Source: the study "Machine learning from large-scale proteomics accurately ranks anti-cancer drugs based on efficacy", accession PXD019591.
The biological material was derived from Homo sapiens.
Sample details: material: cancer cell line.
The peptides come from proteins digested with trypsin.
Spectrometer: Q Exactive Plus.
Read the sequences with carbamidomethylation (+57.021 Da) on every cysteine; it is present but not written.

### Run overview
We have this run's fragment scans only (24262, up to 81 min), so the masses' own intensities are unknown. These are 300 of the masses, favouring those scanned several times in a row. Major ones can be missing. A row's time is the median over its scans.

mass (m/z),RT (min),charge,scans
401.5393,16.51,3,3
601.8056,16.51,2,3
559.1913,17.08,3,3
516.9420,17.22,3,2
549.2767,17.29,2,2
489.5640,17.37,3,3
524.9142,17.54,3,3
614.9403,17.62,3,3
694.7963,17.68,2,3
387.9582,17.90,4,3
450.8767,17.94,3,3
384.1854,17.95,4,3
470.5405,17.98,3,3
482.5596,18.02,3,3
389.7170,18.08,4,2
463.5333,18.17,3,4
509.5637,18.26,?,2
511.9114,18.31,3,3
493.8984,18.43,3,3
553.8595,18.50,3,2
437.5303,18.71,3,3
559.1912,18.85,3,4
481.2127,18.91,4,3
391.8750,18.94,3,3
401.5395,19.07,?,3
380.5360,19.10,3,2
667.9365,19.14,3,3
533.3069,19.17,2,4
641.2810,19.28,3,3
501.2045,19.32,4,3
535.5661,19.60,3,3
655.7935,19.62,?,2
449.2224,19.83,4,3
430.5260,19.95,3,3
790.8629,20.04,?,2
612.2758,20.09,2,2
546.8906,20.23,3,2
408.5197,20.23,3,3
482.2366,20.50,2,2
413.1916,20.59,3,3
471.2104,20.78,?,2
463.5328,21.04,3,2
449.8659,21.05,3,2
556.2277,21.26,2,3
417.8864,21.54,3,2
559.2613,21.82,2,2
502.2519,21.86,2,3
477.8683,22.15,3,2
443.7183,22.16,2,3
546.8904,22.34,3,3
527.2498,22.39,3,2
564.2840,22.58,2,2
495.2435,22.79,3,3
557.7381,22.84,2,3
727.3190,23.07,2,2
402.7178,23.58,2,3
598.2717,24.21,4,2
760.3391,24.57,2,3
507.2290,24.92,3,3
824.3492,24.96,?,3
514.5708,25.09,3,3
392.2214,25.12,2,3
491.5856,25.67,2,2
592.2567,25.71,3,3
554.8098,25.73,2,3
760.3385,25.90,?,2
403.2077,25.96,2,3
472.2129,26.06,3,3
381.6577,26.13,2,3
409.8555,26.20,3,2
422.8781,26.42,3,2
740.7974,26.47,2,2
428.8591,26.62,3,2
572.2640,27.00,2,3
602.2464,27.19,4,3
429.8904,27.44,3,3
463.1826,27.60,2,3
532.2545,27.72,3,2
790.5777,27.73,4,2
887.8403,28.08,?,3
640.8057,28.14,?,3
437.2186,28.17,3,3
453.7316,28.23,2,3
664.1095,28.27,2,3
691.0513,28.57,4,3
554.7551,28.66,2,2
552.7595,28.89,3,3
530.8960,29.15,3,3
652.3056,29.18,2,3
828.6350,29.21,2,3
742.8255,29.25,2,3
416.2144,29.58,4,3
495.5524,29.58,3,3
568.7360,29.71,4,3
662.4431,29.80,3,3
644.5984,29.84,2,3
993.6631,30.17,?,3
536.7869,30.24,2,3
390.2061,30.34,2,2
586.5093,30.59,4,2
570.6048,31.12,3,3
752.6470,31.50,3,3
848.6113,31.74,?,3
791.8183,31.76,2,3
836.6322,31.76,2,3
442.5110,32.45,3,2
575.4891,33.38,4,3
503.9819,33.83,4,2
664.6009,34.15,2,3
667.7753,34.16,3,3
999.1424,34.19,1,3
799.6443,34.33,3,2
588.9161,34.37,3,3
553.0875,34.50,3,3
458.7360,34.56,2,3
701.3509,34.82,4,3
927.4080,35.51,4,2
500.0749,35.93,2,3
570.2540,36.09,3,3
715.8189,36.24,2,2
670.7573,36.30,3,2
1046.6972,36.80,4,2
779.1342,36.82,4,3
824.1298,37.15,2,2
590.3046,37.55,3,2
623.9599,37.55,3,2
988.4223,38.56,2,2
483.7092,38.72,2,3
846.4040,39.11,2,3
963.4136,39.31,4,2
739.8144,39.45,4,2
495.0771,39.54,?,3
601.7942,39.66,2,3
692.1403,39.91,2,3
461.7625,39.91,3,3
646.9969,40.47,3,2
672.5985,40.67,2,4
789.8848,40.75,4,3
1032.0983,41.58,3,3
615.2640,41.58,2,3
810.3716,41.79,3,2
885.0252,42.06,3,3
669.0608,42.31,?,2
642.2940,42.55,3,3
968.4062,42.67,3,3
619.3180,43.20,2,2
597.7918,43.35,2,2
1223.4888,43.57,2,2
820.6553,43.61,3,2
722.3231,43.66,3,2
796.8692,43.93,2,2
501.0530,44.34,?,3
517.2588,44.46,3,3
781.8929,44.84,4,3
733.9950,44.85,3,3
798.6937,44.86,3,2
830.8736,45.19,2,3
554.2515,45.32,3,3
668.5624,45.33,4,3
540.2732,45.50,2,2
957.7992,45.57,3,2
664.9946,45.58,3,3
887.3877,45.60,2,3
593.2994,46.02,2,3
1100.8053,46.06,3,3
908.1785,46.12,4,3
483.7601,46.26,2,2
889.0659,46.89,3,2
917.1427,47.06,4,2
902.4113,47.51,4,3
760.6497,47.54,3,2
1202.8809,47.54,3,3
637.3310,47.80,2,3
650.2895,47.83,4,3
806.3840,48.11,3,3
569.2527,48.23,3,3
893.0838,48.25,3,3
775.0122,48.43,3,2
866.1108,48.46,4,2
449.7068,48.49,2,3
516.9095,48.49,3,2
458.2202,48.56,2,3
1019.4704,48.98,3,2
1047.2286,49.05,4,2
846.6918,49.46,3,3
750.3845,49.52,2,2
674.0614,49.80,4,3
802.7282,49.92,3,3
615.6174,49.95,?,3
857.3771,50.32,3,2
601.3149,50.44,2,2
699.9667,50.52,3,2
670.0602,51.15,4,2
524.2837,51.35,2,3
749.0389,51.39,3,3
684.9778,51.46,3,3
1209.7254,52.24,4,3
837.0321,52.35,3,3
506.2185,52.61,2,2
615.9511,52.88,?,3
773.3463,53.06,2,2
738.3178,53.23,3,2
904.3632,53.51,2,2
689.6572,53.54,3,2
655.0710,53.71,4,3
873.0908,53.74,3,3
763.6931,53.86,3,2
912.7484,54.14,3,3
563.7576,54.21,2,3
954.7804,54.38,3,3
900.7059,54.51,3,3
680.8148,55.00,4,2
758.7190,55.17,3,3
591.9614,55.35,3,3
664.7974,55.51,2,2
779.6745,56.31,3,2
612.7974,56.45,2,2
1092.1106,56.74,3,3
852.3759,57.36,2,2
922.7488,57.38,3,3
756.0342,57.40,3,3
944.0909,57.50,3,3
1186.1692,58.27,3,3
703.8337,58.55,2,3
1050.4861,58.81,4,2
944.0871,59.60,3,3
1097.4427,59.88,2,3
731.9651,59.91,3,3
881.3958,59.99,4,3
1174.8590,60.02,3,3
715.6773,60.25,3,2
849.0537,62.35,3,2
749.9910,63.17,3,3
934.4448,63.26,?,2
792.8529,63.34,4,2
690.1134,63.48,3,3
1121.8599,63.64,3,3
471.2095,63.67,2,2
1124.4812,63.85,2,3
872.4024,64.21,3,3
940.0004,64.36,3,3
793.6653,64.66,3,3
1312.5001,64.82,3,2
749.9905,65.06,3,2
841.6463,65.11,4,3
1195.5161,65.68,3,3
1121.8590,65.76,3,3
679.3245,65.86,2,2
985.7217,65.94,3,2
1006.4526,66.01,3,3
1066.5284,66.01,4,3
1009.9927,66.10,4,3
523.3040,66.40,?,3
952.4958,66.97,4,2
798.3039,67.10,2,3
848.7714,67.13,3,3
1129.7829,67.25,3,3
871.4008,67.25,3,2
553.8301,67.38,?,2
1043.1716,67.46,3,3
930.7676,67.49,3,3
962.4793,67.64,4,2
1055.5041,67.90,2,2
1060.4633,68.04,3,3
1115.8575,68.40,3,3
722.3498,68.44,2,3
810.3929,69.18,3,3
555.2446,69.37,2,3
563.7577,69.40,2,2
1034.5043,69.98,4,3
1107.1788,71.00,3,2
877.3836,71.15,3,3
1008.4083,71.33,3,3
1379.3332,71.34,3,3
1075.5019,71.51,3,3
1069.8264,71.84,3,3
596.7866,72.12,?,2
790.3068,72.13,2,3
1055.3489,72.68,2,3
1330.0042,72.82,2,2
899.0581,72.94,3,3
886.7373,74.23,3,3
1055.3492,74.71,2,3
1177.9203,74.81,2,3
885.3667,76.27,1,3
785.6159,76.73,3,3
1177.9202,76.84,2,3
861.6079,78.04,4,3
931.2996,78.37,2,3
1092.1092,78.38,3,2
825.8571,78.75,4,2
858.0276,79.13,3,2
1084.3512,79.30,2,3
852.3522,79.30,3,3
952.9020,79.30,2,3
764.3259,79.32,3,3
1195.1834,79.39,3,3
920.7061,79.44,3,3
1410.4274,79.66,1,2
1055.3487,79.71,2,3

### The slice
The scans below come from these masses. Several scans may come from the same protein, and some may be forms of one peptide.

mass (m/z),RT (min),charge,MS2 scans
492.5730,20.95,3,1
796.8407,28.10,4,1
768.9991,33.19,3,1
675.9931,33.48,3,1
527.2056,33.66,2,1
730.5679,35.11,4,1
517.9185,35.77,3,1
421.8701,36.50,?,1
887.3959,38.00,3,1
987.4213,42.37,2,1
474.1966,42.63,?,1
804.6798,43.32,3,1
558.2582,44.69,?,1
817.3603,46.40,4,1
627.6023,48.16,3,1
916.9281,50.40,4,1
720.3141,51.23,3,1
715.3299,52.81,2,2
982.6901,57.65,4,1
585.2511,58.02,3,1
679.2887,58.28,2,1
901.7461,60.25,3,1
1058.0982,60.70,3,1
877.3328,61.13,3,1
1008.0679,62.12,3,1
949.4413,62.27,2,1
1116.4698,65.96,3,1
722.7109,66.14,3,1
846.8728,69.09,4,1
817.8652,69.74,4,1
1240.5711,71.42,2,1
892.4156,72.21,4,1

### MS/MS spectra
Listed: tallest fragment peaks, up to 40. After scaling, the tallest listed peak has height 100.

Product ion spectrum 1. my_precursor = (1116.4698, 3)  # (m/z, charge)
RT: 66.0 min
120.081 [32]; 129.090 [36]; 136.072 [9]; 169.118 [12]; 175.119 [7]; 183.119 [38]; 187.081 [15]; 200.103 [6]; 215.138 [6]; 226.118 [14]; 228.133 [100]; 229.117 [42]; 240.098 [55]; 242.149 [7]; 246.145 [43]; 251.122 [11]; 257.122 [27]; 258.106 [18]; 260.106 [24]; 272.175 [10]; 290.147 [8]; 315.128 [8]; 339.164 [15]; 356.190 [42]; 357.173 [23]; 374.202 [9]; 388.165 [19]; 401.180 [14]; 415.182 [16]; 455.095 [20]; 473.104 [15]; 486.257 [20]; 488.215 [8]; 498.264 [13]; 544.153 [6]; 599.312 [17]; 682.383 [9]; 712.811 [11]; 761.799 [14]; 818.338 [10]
Top candidate: VKEEPVDS(+79.97)DEDAQIQEMESGEQAAFMQQV, about even, 55%
Source protein: a variant or close relative of Histone deacetylase 9 (HDAC9, Q9UKV0), if the peptide is right
Fragment matches: {"y2": 246.145, "y3": 374.202, "b4": 486.257, "b6": 682.383, "b13^2": 761.799, "b14^2": 818.338, "y2-18": 228.133, "y2-17": 229.117, "y3-18": 356.190, "y3-17": 357.173, "y4-17": 488.215, "b13-98^2": 712.811, "internal AAF": 290.147, "internal DAQ": 315.128, "internal MQQ": 388.165, "Imm-F": 120.081}

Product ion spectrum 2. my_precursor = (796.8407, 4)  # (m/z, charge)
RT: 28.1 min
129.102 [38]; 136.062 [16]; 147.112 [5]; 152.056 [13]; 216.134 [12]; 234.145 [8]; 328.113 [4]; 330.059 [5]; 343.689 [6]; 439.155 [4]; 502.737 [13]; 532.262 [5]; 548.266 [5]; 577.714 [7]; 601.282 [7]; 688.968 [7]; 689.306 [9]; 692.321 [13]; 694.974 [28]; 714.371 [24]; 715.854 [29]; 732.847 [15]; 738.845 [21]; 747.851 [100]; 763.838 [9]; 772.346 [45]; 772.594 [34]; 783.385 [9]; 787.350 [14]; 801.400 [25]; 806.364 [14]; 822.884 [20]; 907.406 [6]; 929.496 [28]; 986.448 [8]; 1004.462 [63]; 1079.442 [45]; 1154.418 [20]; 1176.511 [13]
Top candidate: FRNNS(+79.97)LSKPDDSTEAHEGDPTNGSGEQSK, highly likely, 90%; or FRNNSLS(+79.97)KPDDSTEAHEGDPTNGSGEQSK, less likely, 10%
Too few site-determining ions to place the modification firmly.
Source protein: SAM domain-containing protein SAMSN-1 (SAMSN1, Q9NSI8)
Fragment matches, assuming the first: {"y1": 147.112, "y2": 234.145, "y5": 548.266, "y7": 692.321, "y8": 806.364, "y9": 907.406, "y10": 1004.462, "y10^2": 502.737, "y12": 1176.511, "y21^2": 1079.442, "b4": 532.262, "y1-18": 129.102, "y2-18": 216.134, "y10-18": 986.448, "b5-98": 601.282, "b6-98": 714.371, "b7-98": 801.400, "b8-98": 929.496, "b15-98^2": 822.884, "parent-98^4": 772.346, "internal PDD": 328.113, "internal HEGD": 439.155, "parent-98^4 M+1": 772.594}

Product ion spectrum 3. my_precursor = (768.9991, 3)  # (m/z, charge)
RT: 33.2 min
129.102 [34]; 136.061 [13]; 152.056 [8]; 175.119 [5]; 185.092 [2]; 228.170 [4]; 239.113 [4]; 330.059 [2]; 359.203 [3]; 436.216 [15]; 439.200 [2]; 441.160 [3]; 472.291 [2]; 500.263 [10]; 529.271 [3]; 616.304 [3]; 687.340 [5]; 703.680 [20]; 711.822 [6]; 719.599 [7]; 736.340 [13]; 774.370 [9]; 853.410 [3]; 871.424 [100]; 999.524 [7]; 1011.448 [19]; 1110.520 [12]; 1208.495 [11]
Top candidate: S(+79.97)RSGSS(+79.97)QELDVKPSASPQER, less likely, 15%; or S(+79.97)RSGS(+79.97)SQELDVKPSASPQER, less likely, 15%; or S(+79.97)RS(+79.97)GSSQELDVKPSASPQER, less likely, 15%; or SRS(+79.97)GSS(+79.97)QELDVKPSASPQER, less likely, 15%
Too few site-determining ions to place the modification firmly.
Source protein: Serine/arginine repetitive matrix protein 2 (SRRM2, Q9UQ35), if the peptide is right
Fragment matches, assuming the first: {"y1": 175.119, "y4": 529.271, "y5": 616.304, "y6": 687.340, "y7": 774.370, "y8": 871.424, "y8^2": 436.216, "y9": 999.524, "y9^2": 500.263, "y8-18": 853.410, "b8-98^2": 441.160, "b11-98": 1208.495, "parent-98^3": 736.340, "internal PS": 185.092, "internal VK": 228.170}

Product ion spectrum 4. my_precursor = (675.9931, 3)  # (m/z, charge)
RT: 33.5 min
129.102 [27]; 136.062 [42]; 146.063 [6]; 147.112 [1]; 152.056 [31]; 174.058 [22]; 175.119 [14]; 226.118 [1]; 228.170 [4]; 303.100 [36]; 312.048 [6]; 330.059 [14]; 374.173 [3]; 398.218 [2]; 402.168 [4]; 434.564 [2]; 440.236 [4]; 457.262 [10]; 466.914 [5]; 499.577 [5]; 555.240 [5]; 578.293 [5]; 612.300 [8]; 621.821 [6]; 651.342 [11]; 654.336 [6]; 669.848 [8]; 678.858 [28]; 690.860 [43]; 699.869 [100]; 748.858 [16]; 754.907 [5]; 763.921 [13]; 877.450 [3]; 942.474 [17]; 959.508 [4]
Top candidate: (+42.01)-MEVKPPPGRPQPDS(+79.97)GRR, almost certain, 99%
Source protein: Heterogeneous nuclear ribonucleoprotein A3 (HNRNPA3, P51991)
Fragment matches: {"y1": 175.119, "y4": 555.240, "y13^2": 748.858, "b1": 174.058, "b2": 303.100, "b3": 402.168, "b12^2": 678.858, "y4-98": 457.262, "y12-98^2": 651.342, "y13-98^2": 699.869, "y14-98^2": 763.921, "b11-17^2": 621.821, "b12-18^2": 669.848, "b16-98^2": 877.450, "a1": 146.063, "a3": 374.173, "internal PQ": 226.118, "internal VK": 228.170}

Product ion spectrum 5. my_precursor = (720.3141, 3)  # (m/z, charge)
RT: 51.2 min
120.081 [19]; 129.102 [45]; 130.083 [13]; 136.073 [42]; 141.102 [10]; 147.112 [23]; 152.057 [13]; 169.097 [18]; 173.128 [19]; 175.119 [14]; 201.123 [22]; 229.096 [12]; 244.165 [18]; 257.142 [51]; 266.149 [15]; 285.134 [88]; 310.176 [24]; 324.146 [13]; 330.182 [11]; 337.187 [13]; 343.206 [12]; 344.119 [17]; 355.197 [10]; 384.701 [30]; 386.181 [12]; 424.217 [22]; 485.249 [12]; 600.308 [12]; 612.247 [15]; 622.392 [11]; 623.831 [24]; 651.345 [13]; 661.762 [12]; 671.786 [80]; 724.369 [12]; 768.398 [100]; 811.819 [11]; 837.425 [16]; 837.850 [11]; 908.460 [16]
Top candidate: HFTVVGDDY(+79.97)HAWNINYK, almost certain, 99%
Source protein: Voltage-gated hydrogen channel 1 (HVCN1, Q96D96)
Fragment matches: {"y1": 147.112, "y2": 310.176, "y3": 424.217, "y5": 651.345, "y6": 837.425, "y7": 908.460, "y13^2": 837.850, "b2": 285.134, "b3": 386.181, "b4": 485.249, "b11^2": 661.762, "b13^2": 811.819, "y1-18": 129.102, "a2": 257.142, "internal TV-28": 173.128, "internal TV": 201.123, "Imm-F": 120.081, "Imm-Y": 136.073}

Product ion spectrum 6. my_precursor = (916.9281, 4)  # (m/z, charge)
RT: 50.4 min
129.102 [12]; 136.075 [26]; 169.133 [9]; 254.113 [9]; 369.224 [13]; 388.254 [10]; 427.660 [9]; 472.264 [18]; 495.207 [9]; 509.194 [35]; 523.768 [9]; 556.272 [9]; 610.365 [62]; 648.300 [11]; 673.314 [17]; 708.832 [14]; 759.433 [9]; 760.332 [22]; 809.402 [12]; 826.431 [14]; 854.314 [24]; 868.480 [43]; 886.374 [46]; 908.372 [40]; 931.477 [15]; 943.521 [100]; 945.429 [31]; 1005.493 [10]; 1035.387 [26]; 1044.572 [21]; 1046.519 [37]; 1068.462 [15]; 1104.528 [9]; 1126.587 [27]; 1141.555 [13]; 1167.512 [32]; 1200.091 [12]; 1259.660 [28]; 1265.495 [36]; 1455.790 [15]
Top candidate: S(+79.97)HTPNPASYMVPSSASTSVNNPVSQTPSSGQVIQK, about even, 50%; or SHT(+79.97)PNPASYMVPSSASTSVNNPVSQTPSSGQVIQK, less likely, 35%
Too few site-determining ions to place the modification firmly.
Source protein: PAN2-PAN3 deadenylation complex subunit PAN3 (PAN3, Q58A45)
Fragment matches, assuming the first: {"y3": 388.254, "y7": 759.433, "y9": 943.521, "y9^2": 472.264, "y10": 1044.572, "y12": 1259.660, "y14": 1455.790, "b9": 1035.387, "b11": 1265.495, "y1-18": 129.102, "b8-18": 854.314, "b8-18^2": 427.660, "b9-18^2": 509.194, "b10-98": 1068.462, "b11-98": 1167.512, "internal PSSGQV": 556.272, "Imm-Y": 136.075}

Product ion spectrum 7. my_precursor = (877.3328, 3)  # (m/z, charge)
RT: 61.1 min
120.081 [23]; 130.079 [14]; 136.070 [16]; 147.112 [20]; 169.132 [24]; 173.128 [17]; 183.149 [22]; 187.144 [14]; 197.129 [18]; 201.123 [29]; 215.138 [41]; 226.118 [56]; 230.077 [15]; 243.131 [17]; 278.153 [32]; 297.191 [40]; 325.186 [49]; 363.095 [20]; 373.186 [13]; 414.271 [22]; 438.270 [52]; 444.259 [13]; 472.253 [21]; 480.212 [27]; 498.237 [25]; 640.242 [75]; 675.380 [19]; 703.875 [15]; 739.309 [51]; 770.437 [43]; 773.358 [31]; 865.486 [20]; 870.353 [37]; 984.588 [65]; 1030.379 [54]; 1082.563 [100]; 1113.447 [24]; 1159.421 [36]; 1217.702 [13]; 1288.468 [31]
Top candidate: S(+79.97)PSMISNDSETLEECMVCSDMK, more likely than not, 75%; or SPS(+79.97)MISNDSETLEECMVCSDMK, less likely, 10%
Too few site-determining ions to place the modification firmly.
Source protein: E3 ubiquitin-protein ligase MIB1 (MIB1, Q86YT6)
Fragment matches, assuming the first: {"y1": 147.112, "y2": 278.153, "y4": 480.212, "y5": 640.242, "y6": 739.309, "y7": 870.353, "y8": 1030.379, "y9": 1159.421, "y10": 1288.468, "b5-98": 498.237, "internal CSD": 363.095}

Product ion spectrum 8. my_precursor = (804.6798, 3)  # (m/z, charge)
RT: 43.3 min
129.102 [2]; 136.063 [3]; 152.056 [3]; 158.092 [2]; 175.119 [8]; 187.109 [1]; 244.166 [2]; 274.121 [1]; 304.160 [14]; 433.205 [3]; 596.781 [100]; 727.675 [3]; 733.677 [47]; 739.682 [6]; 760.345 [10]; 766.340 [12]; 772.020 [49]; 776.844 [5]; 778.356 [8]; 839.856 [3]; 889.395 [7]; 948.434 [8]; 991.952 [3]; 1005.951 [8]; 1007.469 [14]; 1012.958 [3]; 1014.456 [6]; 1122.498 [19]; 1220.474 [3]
Top candidate: DGPPLRGS(+79.97)NMDFREPTEEER, highly likely, 90%
Source protein: Eukaryotic translation initiation factor 4H (EIF4H, Q15056)
Fragment matches: {"y1": 175.119, "y2": 304.160, "y3": 433.205, "y6": 760.345, "y7": 889.395, "y9^2": 596.781, "y12^2": 776.844, "y19^3": 766.340, "b11": 1220.474, "y1-17": 158.092, "y14-98^2": 839.856, "b10-98": 1007.469, "b11-98": 1122.498, "b18-98^2": 1005.951, "parent-98^3": 772.020}

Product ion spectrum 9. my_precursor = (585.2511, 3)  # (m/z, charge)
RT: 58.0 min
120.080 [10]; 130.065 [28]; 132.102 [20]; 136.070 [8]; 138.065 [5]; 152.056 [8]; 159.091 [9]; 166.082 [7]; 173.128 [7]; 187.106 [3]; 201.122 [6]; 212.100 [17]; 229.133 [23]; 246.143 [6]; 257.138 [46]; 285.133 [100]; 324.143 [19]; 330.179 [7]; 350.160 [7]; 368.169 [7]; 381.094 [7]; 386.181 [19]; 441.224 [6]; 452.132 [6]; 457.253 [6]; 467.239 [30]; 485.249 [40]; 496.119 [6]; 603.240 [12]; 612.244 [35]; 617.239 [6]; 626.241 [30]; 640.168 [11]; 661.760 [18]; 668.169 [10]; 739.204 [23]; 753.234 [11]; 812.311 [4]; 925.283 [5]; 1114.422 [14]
Relative to scan 5, this peptide measures about 405.19 Da lighter. The peaks in common include scan 5's b2, b3, b4 and b11^2.
Top candidate: HFTVVGDDY(+79.97)HAWNI, almost certain, 99%
Source protein: Voltage-gated hydrogen channel 1 (HVCN1, Q96D96)
Fragment matches: {"y1": 132.102, "y2": 246.143, "b2": 285.133, "b3": 386.181, "b4": 485.249, "b9": 1114.422, "b10^2": 626.241, "b11^2": 661.760, "b3-18": 368.169, "b4-18": 467.239, "b10-18^2": 617.239, "a2": 257.138, "a4": 457.253, "internal TV-28": 173.128, "internal TV": 201.122, "internal Y(+79.97)H": 381.094, "internal Y(+79.97)HA": 452.132, "internal DY(+79.97)H": 496.119, "Imm-F": 120.080, "Imm-W": 159.091}

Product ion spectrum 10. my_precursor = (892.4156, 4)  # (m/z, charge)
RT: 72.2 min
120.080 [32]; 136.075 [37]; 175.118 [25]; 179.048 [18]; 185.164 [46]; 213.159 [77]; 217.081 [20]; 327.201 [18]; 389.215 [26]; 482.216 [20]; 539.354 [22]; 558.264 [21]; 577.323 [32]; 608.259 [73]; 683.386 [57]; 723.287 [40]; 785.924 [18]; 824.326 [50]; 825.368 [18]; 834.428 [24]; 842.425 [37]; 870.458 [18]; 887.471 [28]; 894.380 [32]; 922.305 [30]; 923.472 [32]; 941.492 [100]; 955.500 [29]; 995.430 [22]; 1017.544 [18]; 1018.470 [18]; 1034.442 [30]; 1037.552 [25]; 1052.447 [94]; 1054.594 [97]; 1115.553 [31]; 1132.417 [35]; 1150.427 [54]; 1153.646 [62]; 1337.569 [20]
Top candidate: VLVNLSEDALVLSSEEGAAAYN(+0.98)GIGTATNGS(+79.97)FCR, highly likely, 85%
Source protein: Beta-1-syntrophin (SNTB1, Q13884)
Fragment matches: {"y1": 175.118, "y3": 482.216, "y10": 1150.427, "b2": 213.159, "b5": 539.354, "b8": 870.458, "b9": 941.492, "b11": 1153.646, "y5-98": 608.259, "y8-98": 894.380, "y9-98": 995.430, "y10-98": 1052.447, "y10-18": 1132.417, "b9-18": 923.472, "b10-17": 1037.552, "a2": 185.164, "internal SE": 217.081, "internal LVN": 327.201, "Imm-F": 120.080, "Imm-Y": 136.075}

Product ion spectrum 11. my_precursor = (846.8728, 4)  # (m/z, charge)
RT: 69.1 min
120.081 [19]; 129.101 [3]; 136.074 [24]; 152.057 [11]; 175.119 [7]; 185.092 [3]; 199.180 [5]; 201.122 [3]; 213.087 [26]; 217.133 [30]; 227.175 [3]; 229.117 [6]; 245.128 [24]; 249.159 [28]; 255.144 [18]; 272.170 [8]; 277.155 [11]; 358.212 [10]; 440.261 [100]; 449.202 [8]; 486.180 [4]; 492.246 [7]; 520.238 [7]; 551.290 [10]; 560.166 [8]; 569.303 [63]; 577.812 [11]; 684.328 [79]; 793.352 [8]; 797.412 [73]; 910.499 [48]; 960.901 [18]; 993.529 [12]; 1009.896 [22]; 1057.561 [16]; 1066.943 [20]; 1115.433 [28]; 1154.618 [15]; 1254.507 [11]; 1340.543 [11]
Top candidate: YLGDAFGS(+79.97)PQTDHGFETDPDPFLLDEPAPR, more likely than not, 75%; or YLGDAFGSPQT(+79.97)DHGFETDPDPFLLDEPAPR, less likely, 5%; or YLGDAFGSPQTDHGFET(+79.97)DPDPFLLDEPAPR, less likely, 5%
Too few site-determining ions to place the modification firmly.
Source protein: Zinc finger protein 395 (ZNF395, Q9H8N7)
Fragment matches, assuming the first: {"y1": 175.119, "y2": 272.170, "y4": 440.261, "y5": 569.303, "y6": 684.328, "y7": 797.412, "y8": 910.499, "y9": 1057.561, "y10": 1154.618, "y10^2": 577.812, "b2": 277.155, "b4": 449.202, "b5": 520.238, "b18^2": 1009.896, "y2-17": 255.144, "y5-18": 551.290, "b8-98": 793.352, "b18-98^2": 960.901, "b20-98^2": 1066.943, "a2": 249.159, "a5": 492.246, "internal DP-28": 185.092, "internal LL-28": 199.180, "internal LD-28": 201.122, "internal DP": 213.087, "internal PF-28": 217.133, "internal LL": 227.175, "internal LD": 229.117, "internal PF": 245.128, "internal PFL": 358.212, "Imm-F": 120.081, "Imm-Y": 136.074}

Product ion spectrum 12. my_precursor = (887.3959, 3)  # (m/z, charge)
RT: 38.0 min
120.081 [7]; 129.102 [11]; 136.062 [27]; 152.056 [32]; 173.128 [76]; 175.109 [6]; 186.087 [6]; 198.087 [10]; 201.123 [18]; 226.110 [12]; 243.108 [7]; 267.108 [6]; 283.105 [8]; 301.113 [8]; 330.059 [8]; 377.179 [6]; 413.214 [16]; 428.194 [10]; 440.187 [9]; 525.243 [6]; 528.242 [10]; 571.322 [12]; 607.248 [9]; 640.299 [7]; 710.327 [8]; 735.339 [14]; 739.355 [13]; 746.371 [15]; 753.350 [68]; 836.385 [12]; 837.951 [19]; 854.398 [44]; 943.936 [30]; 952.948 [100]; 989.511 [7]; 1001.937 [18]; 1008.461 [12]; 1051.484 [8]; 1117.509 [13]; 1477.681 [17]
Top candidate: SIQGGSQPGGFS(+79.97)PGQNQVTPQDHEK, highly likely, 90%
Source protein: Cleavage stimulation factor subunit 2 (CSTF2, P33240)
Fragment matches: {"y3": 413.214, "y4": 528.242, "y6": 753.350, "y6^2": 377.179, "y7": 854.398, "y13^2": 739.355, "y18^2": 1001.937, "b2": 201.123, "y1-18": 129.102, "y6-18": 735.339, "y7-18": 836.385, "y18-98^2": 952.948, "y22-98^2": 1117.509, "b7-18": 640.299, "a2": 173.128, "internal QG": 186.087, "internal QN": 243.108, "internal HE": 267.108, "internal PGQNQ": 525.243, "internal PQDHE": 607.248, "Imm-F": 120.081}

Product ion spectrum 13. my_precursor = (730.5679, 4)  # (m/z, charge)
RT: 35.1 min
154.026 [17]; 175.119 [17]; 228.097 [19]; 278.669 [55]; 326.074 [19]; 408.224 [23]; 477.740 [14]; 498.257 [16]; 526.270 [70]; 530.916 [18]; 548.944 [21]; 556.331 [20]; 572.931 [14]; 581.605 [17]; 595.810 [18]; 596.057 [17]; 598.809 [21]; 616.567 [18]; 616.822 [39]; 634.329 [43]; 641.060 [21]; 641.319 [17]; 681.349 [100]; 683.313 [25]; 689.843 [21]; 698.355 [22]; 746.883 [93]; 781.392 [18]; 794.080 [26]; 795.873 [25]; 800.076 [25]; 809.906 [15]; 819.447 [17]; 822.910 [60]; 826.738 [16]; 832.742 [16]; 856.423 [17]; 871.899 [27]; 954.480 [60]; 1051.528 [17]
Top candidate: SGT(+79.97)PPRQGSITS(+79.97)PQANEQSVT(+79.97)PQRR, less likely, 25%; or S(+79.97)GTPPRQGSITS(+79.97)PQANEQSVT(+79.97)PQRR, less likely, 15%; or SGT(+79.97)PPRQGSITS(+79.97)PQANEQS(+79.97)VTPQRR, less likely, 15%; or S(+79.97)GTPPRQGSITS(+79.97)PQANEQS(+79.97)VTPQRR, less likely, 10%
Too few site-determining ions to place the modification firmly.
Source protein: Serine/arginine repetitive matrix protein 2 (SRRM2, Q9UQ35), if the peptide is right
Fragment matches, assuming the first: {"y1": 175.119, "y4": 556.331, "y4^2": 278.669, "y11^2": 683.313, "y13^2": 795.873, "y13^3": 530.916, "b3": 326.074, "y10-98^2": 598.809, "y11-98^2": 634.329, "y12-98^2": 698.355, "y13-98^2": 746.883, "b3-98": 228.097, "internal PRQGS": 526.270}

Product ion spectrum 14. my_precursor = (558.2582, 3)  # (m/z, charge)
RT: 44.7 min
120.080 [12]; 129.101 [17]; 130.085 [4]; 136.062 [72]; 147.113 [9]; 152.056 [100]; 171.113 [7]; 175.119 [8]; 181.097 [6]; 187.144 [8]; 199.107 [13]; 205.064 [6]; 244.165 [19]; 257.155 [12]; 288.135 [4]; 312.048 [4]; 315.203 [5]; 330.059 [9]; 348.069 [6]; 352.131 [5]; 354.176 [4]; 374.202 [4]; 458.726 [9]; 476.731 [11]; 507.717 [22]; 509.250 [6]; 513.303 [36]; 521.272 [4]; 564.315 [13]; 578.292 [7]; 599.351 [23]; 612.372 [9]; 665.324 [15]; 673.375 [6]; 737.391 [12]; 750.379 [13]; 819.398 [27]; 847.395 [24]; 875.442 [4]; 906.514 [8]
Top candidate: SSGKT(+79.97)PET(+79.97)LVPTAPK, less likely, 25%; or SS(+79.97)GKT(+79.97)PETLVPTAPK, less likely, 25%; or S(+79.97)SGKT(+79.97)PETLVPTAPK, less likely, 20%; or SS(+79.97)GKTPET(+79.97)LVPTAPK, less likely, 10%
Too few site-determining ions to place the modification firmly.
Source protein: Mediator of DNA damage checkpoint protein 1 (MDC1, Q14676), if the peptide is right
Fragment matches, assuming the first: {"y1": 147.113, "y2": 244.165, "y3": 315.203, "y5": 513.303, "y5^2": 257.155, "y6": 612.372, "y1-18": 129.101, "y1-17": 130.085, "y9-18^2": 509.250}

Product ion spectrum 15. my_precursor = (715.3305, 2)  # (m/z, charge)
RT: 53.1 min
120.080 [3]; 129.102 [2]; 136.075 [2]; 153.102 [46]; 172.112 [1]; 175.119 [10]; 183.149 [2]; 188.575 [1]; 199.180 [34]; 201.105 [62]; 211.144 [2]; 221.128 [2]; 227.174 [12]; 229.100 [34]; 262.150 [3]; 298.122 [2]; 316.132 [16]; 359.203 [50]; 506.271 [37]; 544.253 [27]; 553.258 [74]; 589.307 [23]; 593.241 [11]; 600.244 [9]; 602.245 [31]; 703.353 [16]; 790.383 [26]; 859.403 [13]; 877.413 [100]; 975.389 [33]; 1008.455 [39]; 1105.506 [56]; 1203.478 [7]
Top candidate: LLPMSSNT(+79.97)FPSR, highly likely, 95%; or LLPMSS(+79.97)NTFPSR, less likely, 5%
Too few site-determining ions to place the modification firmly.
Source protein: Lymphocyte cytosolic protein 2 (LCP2, Q13094)
Fragment matches, assuming the first: {"y1": 175.119, "y2": 262.150, "y3": 359.203, "y4": 506.271, "y8": 975.389, "y10": 1203.478, "y10^2": 602.245, "b2": 227.174, "y5-98": 589.307, "y6-98": 703.353, "y7-98": 790.383, "y8-98": 877.413, "y9-98": 1008.455, "y10-98": 1105.506, "y10-98^2": 553.258, "y10-18^2": 593.241, "a2": 199.180, "internal LP-28": 183.149, "internal PM-28": 201.105, "internal LP": 211.144, "internal PM": 229.100, "internal PMS-18": 298.122, "internal PMS": 316.132, "Imm-F": 120.080}

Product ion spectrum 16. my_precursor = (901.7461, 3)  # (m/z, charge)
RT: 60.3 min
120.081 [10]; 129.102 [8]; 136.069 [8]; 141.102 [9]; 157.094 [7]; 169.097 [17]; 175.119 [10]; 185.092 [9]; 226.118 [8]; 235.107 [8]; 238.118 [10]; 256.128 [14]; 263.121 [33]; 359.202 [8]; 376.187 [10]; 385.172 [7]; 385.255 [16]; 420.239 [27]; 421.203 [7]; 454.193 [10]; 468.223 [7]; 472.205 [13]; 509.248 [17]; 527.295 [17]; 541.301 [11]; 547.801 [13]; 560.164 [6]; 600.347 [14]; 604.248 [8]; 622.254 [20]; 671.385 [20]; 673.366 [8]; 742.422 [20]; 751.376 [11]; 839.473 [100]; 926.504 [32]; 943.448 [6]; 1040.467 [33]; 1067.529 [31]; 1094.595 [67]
Top candidate: STVDS(+79.97)PPWQLESSDPASPAASQPLR, less likely, 35%; or S(+79.97)TVDSPPWQLESSDPASPAASQPLR, less likely, 30%; or ST(+79.97)VDSPPWQLESSDPASPAASQPLR, less likely, 20%
Too few site-determining ions to place the modification firmly.
Source protein: Protein Daple (CCDC88C, Q9P219)
Fragment matches, assuming the first: {"y1": 175.119, "y3": 385.255, "y5": 600.347, "y6": 671.385, "y7": 742.422, "y8": 839.473, "y8^2": 420.239, "y9": 926.504, "y11": 1094.595, "y11^2": 547.801, "y20^2": 1067.529, "b4-18": 385.172, "b5-98": 472.205, "internal PA-28": 141.102, "internal PA": 169.097, "internal SP": 185.092, "internal QP": 226.118, "internal PAS-18": 238.118, "internal PAS": 256.128, "internal PPWQ": 509.248, "internal PPWQLE": 751.376}

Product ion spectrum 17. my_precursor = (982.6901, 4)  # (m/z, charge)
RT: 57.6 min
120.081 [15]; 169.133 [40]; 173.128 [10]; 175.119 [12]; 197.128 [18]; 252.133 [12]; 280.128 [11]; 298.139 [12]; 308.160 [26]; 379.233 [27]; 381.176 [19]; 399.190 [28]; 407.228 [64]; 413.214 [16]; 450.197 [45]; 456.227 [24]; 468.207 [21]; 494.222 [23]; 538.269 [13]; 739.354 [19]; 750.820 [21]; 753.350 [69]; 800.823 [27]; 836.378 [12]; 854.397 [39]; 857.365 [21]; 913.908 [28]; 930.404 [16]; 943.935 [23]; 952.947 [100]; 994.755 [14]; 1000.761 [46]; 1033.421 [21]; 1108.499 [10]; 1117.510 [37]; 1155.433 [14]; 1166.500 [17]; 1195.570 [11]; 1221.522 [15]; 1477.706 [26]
Relative to scan 12, this peptide measures about 1267.57 Da heavier. The peaks in common include scan 12's y3, y6, y7 and y13^2.
Top candidate: (-17.03)-QVPVMQGTGMQGASIQGGSQPGGFS(+79.97)PGQNQVTPQDHEK, highly likely, 90%
Source protein: Cleavage stimulation factor subunit 2 (CSTF2, P33240)
Fragment matches: {"y3": 413.214, "y6": 753.350, "y7": 854.397, "y10": 1195.570, "y10^3": 399.190, "y13": 1477.706, "y13^2": 739.354, "y22^2": 1166.500, "b3": 308.160, "b4": 407.228, "b5": 538.269, "y18-98^2": 952.947, "y22-98^2": 1117.510, "y23-18^2": 1221.522, "a4": 379.233, "internal VP-28": 169.133, "internal VP": 197.128, "internal PVMQ": 456.227, "Imm-F": 120.081}

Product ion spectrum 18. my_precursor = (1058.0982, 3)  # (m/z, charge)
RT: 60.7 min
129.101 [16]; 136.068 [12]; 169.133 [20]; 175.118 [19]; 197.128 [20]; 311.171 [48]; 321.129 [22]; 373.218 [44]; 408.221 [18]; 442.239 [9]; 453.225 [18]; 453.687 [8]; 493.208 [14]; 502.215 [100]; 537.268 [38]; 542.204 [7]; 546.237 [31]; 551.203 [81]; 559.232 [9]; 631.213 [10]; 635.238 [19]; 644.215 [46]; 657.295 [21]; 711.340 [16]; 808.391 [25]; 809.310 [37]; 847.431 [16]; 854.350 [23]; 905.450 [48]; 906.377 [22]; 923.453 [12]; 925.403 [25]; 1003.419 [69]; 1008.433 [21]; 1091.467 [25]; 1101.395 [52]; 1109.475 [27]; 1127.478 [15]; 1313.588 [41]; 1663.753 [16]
Top candidate: HGGS(+79.97)PQPLATTPLS(+79.97)QEPVNPPS(+79.97)EAS(+79.97)PTR, more likely than not, 70%; or HGGS(+79.97)PQPLATT(+79.97)PLSQEPVNPPS(+79.97)EAS(+79.97)PTR, less likely, 10%; or HGGS(+79.97)PQPLAT(+79.97)TPLSQEPVNPPS(+79.97)EAS(+79.97)PTR, less likely, 5%
Too few site-determining ions to place the modification firmly.
Source protein: Serine/arginine repetitive matrix protein 2 (SRRM2, Q9UQ35)
Fragment matches, assuming the first: {"y1": 175.118, "y3": 373.218, "y9": 1101.395, "y9^2": 551.203, "b6": 644.215, "b8": 854.350, "b11": 1127.478, "y4-98": 442.239, "y7-98": 809.310, "y8-98": 906.377, "y8-98^2": 453.687, "y9-98": 1003.419, "y9-98^2": 502.215, "y9-18^2": 542.204, "y10-98^2": 559.232, "y12-98": 1313.588, "y12-98^2": 657.295, "b4-98": 321.129, "b6-98": 546.237, "b10-18": 1008.433, "b11-18": 1109.475, "b16-98": 1663.753, "internal PV-28": 169.133, "internal PV": 197.128, "internal PVN": 311.171, "internal PVNP": 408.221, "internal PLS(+79.97)QE": 635.238}

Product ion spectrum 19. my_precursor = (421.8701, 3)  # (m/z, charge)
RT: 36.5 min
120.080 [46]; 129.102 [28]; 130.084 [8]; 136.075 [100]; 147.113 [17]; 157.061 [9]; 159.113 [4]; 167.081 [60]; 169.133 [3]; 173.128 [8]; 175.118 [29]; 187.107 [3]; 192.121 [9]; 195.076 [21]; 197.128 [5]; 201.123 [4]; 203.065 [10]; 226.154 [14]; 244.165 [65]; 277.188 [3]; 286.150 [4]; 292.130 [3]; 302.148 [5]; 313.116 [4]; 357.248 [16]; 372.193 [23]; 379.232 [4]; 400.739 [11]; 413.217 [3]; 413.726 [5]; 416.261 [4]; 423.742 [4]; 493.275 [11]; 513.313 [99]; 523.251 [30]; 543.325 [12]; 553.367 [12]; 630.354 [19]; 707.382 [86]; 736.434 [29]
Top candidate: VSDQNS(+79.97)PVLPK, almost certain, 98%
Source protein: Ubiquitin carboxyl-terminal hydrolase 24 (USP24, Q9UPU5)
Fragment matches: {"y1": 147.113, "y2": 244.165, "y3": 357.248, "y5": 553.367, "y5^2": 277.188, "b2": 187.107, "y1-18": 129.102, "y1-17": 130.084, "y2-18": 226.154, "y7-98": 736.434, "a2": 159.113}

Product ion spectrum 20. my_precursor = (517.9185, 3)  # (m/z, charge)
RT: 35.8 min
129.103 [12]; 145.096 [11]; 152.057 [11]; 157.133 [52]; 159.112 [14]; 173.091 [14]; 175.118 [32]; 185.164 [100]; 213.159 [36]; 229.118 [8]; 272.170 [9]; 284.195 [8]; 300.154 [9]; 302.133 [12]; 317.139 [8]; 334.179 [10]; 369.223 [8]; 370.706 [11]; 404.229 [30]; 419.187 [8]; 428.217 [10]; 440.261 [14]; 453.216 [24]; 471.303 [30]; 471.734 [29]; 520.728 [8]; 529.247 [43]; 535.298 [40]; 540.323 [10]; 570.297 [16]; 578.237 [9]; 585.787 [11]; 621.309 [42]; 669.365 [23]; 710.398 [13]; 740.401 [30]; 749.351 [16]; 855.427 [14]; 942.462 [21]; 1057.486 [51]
Top candidate: VIAIDSDAES(+79.97)PAKR, almost certain, 99%
Source protein: Retinoblastoma-like protein 1 (RBL1, P28749)
Fragment matches: {"y1": 175.118, "y4": 471.303, "y9^2": 520.728, "y10^2": 578.237, "b2": 213.159, "b3": 284.195, "y5-98": 540.323, "y6-98": 669.365, "y7-98": 740.401, "y7-98^2": 370.706, "y8-98": 855.427, "y8-98^2": 428.217, "y9-98": 942.462, "y9-98^2": 471.734, "y10-98": 1057.486, "y10-98^2": 529.247, "y11-98^2": 585.787, "y12-98^2": 621.309, "a2": 185.164, "internal ID": 229.118, "internal AID": 300.154}

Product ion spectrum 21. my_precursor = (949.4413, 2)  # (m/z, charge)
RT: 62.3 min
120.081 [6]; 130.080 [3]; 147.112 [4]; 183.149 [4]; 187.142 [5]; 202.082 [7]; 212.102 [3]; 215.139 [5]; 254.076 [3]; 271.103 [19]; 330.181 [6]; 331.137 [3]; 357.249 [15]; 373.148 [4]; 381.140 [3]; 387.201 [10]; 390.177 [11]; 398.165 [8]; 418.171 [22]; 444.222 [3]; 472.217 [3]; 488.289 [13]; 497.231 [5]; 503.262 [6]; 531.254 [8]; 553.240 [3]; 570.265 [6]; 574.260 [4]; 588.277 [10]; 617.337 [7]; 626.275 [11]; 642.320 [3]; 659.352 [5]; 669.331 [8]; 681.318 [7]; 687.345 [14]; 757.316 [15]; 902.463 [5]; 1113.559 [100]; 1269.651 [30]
Top candidate: SNS(+79.97)FIGVPNGEVEMPLK, highly likely, 95%
Source protein: Tudor domain-containing protein 3 (TDRD3, Q9H7E2)
Fragment matches: {"y1": 147.112, "y3": 357.249, "y4": 488.289, "y5": 617.337, "y8": 902.463, "y10": 1113.559, "y12": 1269.651, "b2": 202.082, "b3-98": 271.103, "b4-98": 418.171, "b5-98": 531.254, "b6-98": 588.277, "b7-98": 687.345, "internal PN": 212.102, "internal PNGE": 398.165, "internal PNGEV": 497.231, "internal PNGEVE": 626.275, "Imm-F": 120.081}

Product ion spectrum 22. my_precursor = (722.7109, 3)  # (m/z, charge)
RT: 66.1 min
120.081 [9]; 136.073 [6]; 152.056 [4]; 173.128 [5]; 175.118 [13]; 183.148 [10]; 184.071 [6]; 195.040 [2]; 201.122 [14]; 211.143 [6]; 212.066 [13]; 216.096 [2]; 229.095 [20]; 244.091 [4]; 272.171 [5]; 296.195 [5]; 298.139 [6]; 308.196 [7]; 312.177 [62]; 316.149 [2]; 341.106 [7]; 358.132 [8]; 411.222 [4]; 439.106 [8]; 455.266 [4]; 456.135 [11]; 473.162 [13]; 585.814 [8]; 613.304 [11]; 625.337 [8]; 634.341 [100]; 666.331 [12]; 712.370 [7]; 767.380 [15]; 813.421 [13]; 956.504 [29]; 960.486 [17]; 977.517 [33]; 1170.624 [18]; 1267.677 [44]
Top candidate: NNEDISIIPPLFTVSVDHR, almost certain, 99%
Source protein: Translocon-associated protein subunit delta (SSR4, P51571)
Fragment matches: {"y1": 175.118, "y2": 312.177, "y5": 613.304, "y6": 712.370, "y7": 813.421, "y8": 960.486, "y10": 1170.624, "y10^2": 585.814, "y11": 1267.677, "y11^2": 634.341, "b2": 229.095, "b3": 358.132, "b4": 473.162, "y11-18^2": 625.337, "b2-17": 212.066, "b3-17": 341.106, "b4-17": 456.135, "internal IS-28": 173.128, "internal IP-28": 183.148, "internal IS": 201.122, "internal IP": 211.143, "internal NE-28": 216.096, "internal NE": 244.091, "internal DIS-18": 298.139, "internal IPP": 308.196, "internal DIS": 316.149, "internal PPLF": 455.266, "Imm-F": 120.081}

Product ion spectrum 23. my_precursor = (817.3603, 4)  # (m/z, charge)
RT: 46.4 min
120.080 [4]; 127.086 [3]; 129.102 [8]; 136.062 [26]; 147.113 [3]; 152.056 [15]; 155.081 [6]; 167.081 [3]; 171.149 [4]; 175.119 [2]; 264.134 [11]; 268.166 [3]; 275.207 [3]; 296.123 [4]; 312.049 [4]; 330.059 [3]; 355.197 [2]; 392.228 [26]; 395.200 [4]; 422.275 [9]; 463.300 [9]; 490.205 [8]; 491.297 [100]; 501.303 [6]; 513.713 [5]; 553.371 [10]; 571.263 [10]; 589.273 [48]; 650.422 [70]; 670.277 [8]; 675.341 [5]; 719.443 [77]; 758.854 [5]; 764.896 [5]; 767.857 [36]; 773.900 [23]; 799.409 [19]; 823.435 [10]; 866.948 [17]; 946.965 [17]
Top candidate: GPLNS(+79.97)ESSNQS(+79.97)LCSVGSLSDKEVETPEKK, less likely, 15%; or GPLNS(+79.97)ESS(+79.97)NQSLCSVGSLSDKEVETPEKK, less likely, 15%; or GPLNS(+79.97)ES(+79.97)SNQSLCSVGSLSDKEVETPEKK, less likely, 15%; or GPLNSES(+79.97)S(+79.97)NQSLCSVGSLSDKEVETPEKK, less likely, 15%
Too few site-determining ions to place the modification firmly.
Source protein: Serine/threonine-protein kinase tousled-like 2 (TLK2, Q86UE8), if the peptide is right
Fragment matches, assuming the first: {"y1": 147.113, "y2": 275.207, "y4": 501.303, "y14^2": 773.900, "y15^2": 823.435, "y16^2": 866.948, "y17^2": 946.965, "b2": 155.081, "b3": 268.166, "y1-18": 129.102, "y14-18^2": 764.896, "a2": 127.086}

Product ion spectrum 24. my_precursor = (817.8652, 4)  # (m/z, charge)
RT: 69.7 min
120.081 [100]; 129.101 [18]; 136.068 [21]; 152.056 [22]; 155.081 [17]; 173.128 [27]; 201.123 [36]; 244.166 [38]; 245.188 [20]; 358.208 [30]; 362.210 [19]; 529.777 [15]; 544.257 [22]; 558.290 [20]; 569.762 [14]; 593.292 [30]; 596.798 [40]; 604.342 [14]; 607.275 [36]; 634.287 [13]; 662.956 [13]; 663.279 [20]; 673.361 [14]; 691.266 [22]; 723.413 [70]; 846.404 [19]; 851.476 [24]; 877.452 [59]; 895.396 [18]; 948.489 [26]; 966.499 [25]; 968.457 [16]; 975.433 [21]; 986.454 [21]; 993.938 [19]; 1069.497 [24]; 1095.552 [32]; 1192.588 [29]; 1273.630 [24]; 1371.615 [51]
Top candidate: ARLS(+79.97)YSDKNLIDSMDQSAFAGFS(+79.97)FVNPK, less likely, 30%; or ARLSYS(+79.97)DKNLIDSMDQSAFAGFS(+79.97)FVNPK, less likely, 30%; or ARLSYSDKNLIDS(+79.97)MDQSAFAGFS(+79.97)FVNPK, less likely, 25%
Too few site-determining ions to place the modification firmly.
Source protein: Protein kinase C delta type (PRKCD, Q05655)
Fragment matches, assuming the first: {"y2": 244.166, "y3": 358.208, "y5": 604.342, "y8": 975.433, "b15^2": 895.396, "y1-18": 129.101, "y6-98": 673.361, "y8-98": 877.452, "y9-98": 948.489, "y10-98": 1095.552, "b15-98^2": 846.404, "b17-18^2": 993.938, "Imm-F": 120.081}

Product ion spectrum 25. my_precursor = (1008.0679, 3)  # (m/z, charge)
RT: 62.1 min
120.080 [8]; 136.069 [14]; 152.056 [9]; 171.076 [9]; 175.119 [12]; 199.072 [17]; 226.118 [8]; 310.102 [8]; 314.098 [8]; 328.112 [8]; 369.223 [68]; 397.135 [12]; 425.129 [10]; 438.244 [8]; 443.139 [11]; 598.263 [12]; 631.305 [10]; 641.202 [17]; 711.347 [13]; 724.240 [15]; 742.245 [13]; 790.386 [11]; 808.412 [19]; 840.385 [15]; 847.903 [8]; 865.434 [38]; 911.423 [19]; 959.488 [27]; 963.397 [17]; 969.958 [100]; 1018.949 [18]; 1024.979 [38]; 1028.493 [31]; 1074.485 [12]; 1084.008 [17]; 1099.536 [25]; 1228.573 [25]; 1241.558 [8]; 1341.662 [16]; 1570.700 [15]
Top candidate: ES(+79.97)EDSETQPFDTHLEAYGPCLS(+79.97)PPR, about even, 40%; or ESEDS(+79.97)ETQPFDTHLEAYGPCLS(+79.97)PPR, about even, 40%; or ESEDSET(+79.97)QPFDTHLEAYGPCLS(+79.97)PPR, less likely, 15%
Too few site-determining ions to place the modification firmly.
Source protein: Mediator of DNA damage checkpoint protein 1 (MDC1, Q14676)
Fragment matches, assuming the first: {"y1": 175.119, "y3": 369.223, "y8": 963.397, "y17^2": 1018.949, "y21^2": 1241.558, "y4-98": 438.244, "y5-18": 631.305, "y6-98": 711.347, "y7-98": 808.412, "y8-98": 865.434, "y9-98": 1028.493, "y10-98": 1099.536, "y11-98": 1228.573, "y12-98": 1341.662, "y14-98^2": 790.386, "y15-98^2": 847.903, "y17-98^2": 969.958, "y18-17^2": 1074.485, "b2-98": 199.072, "b3-98": 328.112, "b4-98": 443.139, "internal QP": 226.118, "internal PFDTH": 598.263, "Imm-F": 120.080}

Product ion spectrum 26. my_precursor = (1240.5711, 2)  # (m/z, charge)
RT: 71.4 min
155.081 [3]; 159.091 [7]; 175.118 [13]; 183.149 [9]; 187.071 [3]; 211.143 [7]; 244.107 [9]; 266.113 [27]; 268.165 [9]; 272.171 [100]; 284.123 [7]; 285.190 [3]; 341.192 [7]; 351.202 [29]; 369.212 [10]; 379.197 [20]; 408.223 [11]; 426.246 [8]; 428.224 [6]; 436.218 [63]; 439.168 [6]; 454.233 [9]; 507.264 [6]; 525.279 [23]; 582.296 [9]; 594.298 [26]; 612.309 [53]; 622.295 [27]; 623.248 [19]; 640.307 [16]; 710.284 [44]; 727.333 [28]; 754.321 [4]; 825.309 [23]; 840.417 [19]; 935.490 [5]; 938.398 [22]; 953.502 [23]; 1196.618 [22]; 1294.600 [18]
Top candidate: EGPLGWSSDGSLGSVLLDSPSS(+79.97)PR, almost certain, 99%
Source protein: LIM domain-containing protein 1 (LIMD1, Q9UGP4)
Fragment matches: {"y1": 175.118, "y2": 272.171, "y3": 439.168, "y5": 623.248, "y6": 710.284, "y7": 825.309, "y8": 938.398, "y12": 1294.600, "b2": 187.071, "b3": 284.123, "b5": 454.233, "b6": 640.307, "b7": 727.333, "y3-98": 341.192, "y4-98": 428.224, "y5-98": 525.279, "y6-98": 612.309, "y8-98": 840.417, "y9-98": 953.502, "y12-98": 1196.618, "b3-18": 266.113, "b4-18": 379.197, "b5-18": 436.218, "b6-18": 622.295, "internal GP": 155.081, "internal PL-28": 183.149, "internal PL": 211.143, "internal GW": 244.107, "internal GPL": 268.165, "Imm-W": 159.091}

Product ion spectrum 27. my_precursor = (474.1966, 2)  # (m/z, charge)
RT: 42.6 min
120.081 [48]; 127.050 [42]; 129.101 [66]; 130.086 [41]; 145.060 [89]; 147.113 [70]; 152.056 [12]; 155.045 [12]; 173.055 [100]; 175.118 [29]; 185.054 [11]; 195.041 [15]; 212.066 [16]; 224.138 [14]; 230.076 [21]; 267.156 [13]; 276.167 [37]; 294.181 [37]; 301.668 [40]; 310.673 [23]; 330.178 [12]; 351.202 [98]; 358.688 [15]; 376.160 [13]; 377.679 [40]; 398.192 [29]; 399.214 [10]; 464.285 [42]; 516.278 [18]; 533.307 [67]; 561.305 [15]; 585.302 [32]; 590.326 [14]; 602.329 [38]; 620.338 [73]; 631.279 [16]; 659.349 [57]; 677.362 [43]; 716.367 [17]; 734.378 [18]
Top candidate: DGGSS(+79.97)LGFK, almost certain, 98%
Source protein: Insulin receptor (INSR, P06213)
Fragment matches: {"y1": 147.113, "y2": 294.181, "y3": 351.202, "y4": 464.285, "y5": 631.279, "b2": 173.055, "b3": 230.076, "y1-18": 129.101, "y1-17": 130.086, "y5-98": 533.307, "y5-98^2": 267.156, "y6-98": 620.338, "y6-98^2": 310.673, "y7-98": 677.362, "y8-98": 734.378, "b2-18": 155.045, "b3-18": 212.066, "a2": 145.060, "Imm-F": 120.081}

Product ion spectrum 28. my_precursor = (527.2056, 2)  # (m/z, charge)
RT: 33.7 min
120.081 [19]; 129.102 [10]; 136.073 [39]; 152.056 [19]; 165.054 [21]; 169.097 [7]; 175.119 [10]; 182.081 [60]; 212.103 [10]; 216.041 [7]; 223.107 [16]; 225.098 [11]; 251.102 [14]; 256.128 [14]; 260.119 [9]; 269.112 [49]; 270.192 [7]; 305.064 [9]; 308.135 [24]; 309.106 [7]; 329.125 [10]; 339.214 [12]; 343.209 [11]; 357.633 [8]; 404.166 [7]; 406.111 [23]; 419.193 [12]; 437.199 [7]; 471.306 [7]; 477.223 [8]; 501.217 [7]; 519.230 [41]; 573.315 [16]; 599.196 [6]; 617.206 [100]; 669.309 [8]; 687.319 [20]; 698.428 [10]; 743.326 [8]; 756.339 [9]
Top candidate: SHT(+79.97)PNPASY, more likely than not, 80%; or S(+79.97)HTPNPASY, less likely, 15%
Too few site-determining ions to place the modification firmly.
Source protein: PAN2-PAN3 deadenylation complex subunit PAN3 (PAN3, Q58A45)
Fragment matches, assuming the first: {"y1": 182.081, "y2": 269.112, "y4": 437.199, "b2": 225.098, "b3": 406.111, "b5": 617.206, "b5^2": 309.106, "b6^2": 357.633, "y2-18": 251.102, "y4-18": 419.193, "b3-98": 308.135, "b5-98": 519.230, "b5-18": 599.196, "b5-98^2": 260.119, "b7-98": 687.319, "internal PA": 169.097, "internal PN": 212.103, "internal PAS": 256.128, "Imm-Y": 136.073}

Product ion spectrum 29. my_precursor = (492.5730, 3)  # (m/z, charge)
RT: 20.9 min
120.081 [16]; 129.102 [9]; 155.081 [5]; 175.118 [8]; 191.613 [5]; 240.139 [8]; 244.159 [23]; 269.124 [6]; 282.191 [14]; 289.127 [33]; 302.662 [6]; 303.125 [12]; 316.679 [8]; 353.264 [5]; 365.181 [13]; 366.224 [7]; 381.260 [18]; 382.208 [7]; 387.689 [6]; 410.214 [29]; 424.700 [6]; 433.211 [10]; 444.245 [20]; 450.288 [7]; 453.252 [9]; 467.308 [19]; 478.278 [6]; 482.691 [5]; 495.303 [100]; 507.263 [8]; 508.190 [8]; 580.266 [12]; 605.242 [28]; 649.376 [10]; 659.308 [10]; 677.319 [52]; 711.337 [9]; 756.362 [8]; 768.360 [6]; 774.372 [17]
Top candidate: unidentified

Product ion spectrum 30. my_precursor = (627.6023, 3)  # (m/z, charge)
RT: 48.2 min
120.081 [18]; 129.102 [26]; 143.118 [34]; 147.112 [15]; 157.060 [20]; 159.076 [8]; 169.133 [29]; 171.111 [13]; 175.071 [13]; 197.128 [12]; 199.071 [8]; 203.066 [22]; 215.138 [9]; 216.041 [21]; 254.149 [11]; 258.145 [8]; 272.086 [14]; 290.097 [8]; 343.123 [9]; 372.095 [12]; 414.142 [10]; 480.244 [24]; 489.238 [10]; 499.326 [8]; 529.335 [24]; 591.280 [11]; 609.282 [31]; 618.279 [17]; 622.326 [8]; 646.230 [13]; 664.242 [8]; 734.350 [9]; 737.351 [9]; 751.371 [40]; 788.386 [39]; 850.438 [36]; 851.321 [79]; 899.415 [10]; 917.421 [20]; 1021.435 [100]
Top candidate: SDSASSEPVGIY(+79.97)QGFEK, highly likely, 90%
Source protein: Protein kinase C delta type (PRKCD, Q05655)
Fragment matches: {"y1": 147.112, "y4": 480.244, "y8": 1021.435, "y10^2": 609.282, "b2": 203.066, "b3": 290.097, "b7": 664.242, "y1-18": 129.102, "y2-18": 258.145, "y5-17": 591.280, "b3-18": 272.086, "b4-18": 343.123, "b7-18": 646.230, "a2": 175.071, "internal GI-28": 143.118, "internal SA": 159.076, "internal PV-28": 169.133, "internal GI": 171.111, "internal PV": 197.128, "internal PVG": 254.149, "internal Y(+79.97)Q": 372.095, "internal GIY(+79.97)": 414.142, "Imm-F": 120.081, "Imm-Y(ph)": 216.041}

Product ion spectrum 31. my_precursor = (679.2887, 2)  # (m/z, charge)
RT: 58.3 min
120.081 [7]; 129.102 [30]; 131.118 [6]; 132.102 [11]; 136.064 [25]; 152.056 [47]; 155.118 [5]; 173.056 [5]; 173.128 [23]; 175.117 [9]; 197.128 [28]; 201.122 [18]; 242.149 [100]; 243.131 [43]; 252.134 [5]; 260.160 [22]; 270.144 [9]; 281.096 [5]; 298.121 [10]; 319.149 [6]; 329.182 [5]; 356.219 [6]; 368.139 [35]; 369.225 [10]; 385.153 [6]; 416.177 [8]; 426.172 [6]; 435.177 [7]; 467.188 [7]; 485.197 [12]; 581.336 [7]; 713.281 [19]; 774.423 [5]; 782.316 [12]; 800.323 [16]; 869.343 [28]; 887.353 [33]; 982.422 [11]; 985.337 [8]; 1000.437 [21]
Top candidate: DGDKS(+79.97)PMSSLQI, almost certain, 98%
Source protein: Death domain-associated protein 6 (DAXX, Q9UER7)
Fragment matches: {"y1": 132.102, "y2": 260.160, "b2": 173.056, "b4": 416.177, "b9": 985.337, "y2-18": 242.149, "y2-17": 243.131, "y3-17": 356.219, "b5-98": 485.197, "b8-98": 800.323, "b9-98": 887.353, "b10-98": 1000.437, "internal SLQ": 329.182}

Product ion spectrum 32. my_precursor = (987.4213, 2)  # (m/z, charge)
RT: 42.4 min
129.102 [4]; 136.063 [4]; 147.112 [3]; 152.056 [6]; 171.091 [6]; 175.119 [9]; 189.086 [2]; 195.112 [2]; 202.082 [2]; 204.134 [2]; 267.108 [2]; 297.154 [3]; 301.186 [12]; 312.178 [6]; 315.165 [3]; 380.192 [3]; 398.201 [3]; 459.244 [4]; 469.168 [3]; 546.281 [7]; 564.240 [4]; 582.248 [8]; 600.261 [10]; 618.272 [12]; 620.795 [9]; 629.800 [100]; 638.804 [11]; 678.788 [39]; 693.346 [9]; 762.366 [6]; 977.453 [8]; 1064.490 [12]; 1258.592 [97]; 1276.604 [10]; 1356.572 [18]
Top candidate: LGGSTSDPPSSQS(+79.97)FSFHR, more likely than not, 80%; or LGGSTSDPPSS(+79.97)QSFSFHR, less likely, 15%
Too few site-determining ions to place the modification firmly.
Source protein: Beta-1-syntrophin (SNTB1, Q13884)
Fragment matches, assuming the first: {"y1": 175.119, "y2": 312.178, "y3": 459.244, "y4": 546.281, "y5": 693.346, "y11": 1356.572, "y11^2": 678.788, "b4": 315.165, "b7": 618.272, "y6-98": 762.366, "y8-98": 977.453, "y9-98": 1064.490, "y11-98": 1258.592, "y11-98^2": 629.800, "b4-18": 297.154, "b5-18": 398.201, "b7-18": 600.261, "internal ST": 189.086, "internal PP": 195.112, "internal GGS": 202.082}

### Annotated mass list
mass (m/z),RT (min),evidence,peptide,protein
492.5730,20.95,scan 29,unknown,-
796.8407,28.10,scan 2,FRNNS(+79.97)LSKPDDSTEAHEGDPTNGSGEQSK (site uncertain),SAMSN1
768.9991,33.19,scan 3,S(+79.97)RSGSS(+79.97)QELDVKPSASPQER (only a guess),"SRRM2, if the peptide is right"
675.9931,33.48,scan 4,(+42.01)-MEVKPPPGRPQPDS(+79.97)GRR,HNRNPA3
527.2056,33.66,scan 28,SHT(+79.97)PNPASY (site uncertain),PAN3
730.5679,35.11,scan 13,SGT(+79.97)PPRQGSITS(+79.97)PQANEQSVT(+79.97)PQRR (only a guess),"SRRM2, if the peptide is right"
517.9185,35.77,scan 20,VIAIDSDAES(+79.97)PAKR,RBL1
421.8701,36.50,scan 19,VSDQNS(+79.97)PVLPK,USP24
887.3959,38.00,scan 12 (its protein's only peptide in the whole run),SIQGGSQPGGFS(+79.97)PGQNQVTPQDHEK,CSTF2 (rests on one peptide)
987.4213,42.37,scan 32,LGGSTSDPPSSQS(+79.97)FSFHR (site uncertain),SNTB1
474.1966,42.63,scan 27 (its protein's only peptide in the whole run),DGGSS(+79.97)LGFK,INSR (rests on one peptide)
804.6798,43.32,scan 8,DGPPLRGS(+79.97)NMDFREPTEEER,EIF4H
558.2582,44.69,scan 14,SSGKT(+79.97)PET(+79.97)LVPTAPK (only a guess),"MDC1, if the peptide is right"
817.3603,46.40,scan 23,GPLNS(+79.97)ESSNQS(+79.97)LCSVGSLSDKEVETPEKK (only a guess),"TLK2, if the peptide is right"
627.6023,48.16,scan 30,SDSASSEPVGIY(+79.97)QGFEK,PRKCD
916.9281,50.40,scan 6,S(+79.97)HTPNPASYMVPSSASTSVNNPVSQTPSSGQVIQK (site uncertain),PAN3
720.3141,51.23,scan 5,HFTVVGDDY(+79.97)HAWNINYK,HVCN1
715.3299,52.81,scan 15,LLPMSSNT(+79.97)FPSR (site uncertain),LCP2
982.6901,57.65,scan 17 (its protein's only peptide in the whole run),(-17.03)-QVPVMQGTGMQGASIQGGSQPGGFS(+79.97)PGQNQVTPQDHEK,CSTF2 (rests on one peptide)
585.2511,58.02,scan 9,HFTVVGDDY(+79.97)HAWNI,HVCN1
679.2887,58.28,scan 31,DGDKS(+79.97)PMSSLQI,DAXX
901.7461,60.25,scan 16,STVDS(+79.97)PPWQLESSDPASPAASQPLR (site uncertain),CCDC88C
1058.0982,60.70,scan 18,HGGS(+79.97)PQPLATTPLS(+79.97)QEPVNPPS(+79.97)EAS(+79.97)PTR (site uncertain),SRRM2
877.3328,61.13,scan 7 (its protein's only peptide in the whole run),S(+79.97)PSMISNDSETLEECMVCSDMK (site uncertain),MIB1 (rests on one peptide)
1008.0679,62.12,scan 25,ES(+79.97)EDSETQPFDTHLEAYGPCLS(+79.97)PPR (site uncertain),MDC1
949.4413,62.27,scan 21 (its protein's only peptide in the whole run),SNS(+79.97)FIGVPNGEVEMPLK,TDRD3 (rests on one peptide)
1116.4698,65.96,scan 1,VKEEPVDS(+79.97)DEDAQIQEMESGEQAAFMQQV (uncertain),"a variant or close relative of HDAC9, if the peptide is right"
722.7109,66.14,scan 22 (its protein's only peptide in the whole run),NNEDISIIPPLFTVSVDHR,SSR4 (rests on one peptide)
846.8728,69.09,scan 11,YLGDAFGS(+79.97)PQTDHGFETDPDPFLLDEPAPR (site uncertain),ZNF395
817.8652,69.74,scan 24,ARLS(+79.97)YSDKNLIDSMDQSAFAGFS(+79.97)FVNPK (site uncertain),PRKCD
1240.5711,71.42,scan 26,EGPLGWSSDGSLGSVLLDSPSS(+79.97)PR,LIMD1
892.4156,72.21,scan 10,VLVNLSEDALVLSSEEGAAAYN(+0.98)GIGTATNGS(+79.97)FCR,SNTB1

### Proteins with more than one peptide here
- Scans 5 and 9: 2 peptides of Voltage-gated hydrogen channel 1 (HVCN1, Q96D96). These scans cover residues 27-43 of its 273 residues.
- Scans 6 and 28: 2 peptides of PAN2-PAN3 deadenylation complex subunit PAN3 (PAN3, Q58A45). These scans cover residues 361-395 of its 887 residues.
- Scans 10 and 32: 2 peptides of Beta-1-syntrophin (SNTB1, Q13884). These scans cover residues 37-70 and 222-239 of its 538 residues.
- Scans 12 and 17: 2 peptides of Cleavage stimulation factor subunit 2 (CSTF2, P33240). These scans cover residues 500-537 of its 577 residues.
- Scans 24 and 30: 2 peptides of Protein kinase C delta type (PRKCD, Q05655). These scans cover residues 302-318 and 642-669 of its 676 residues.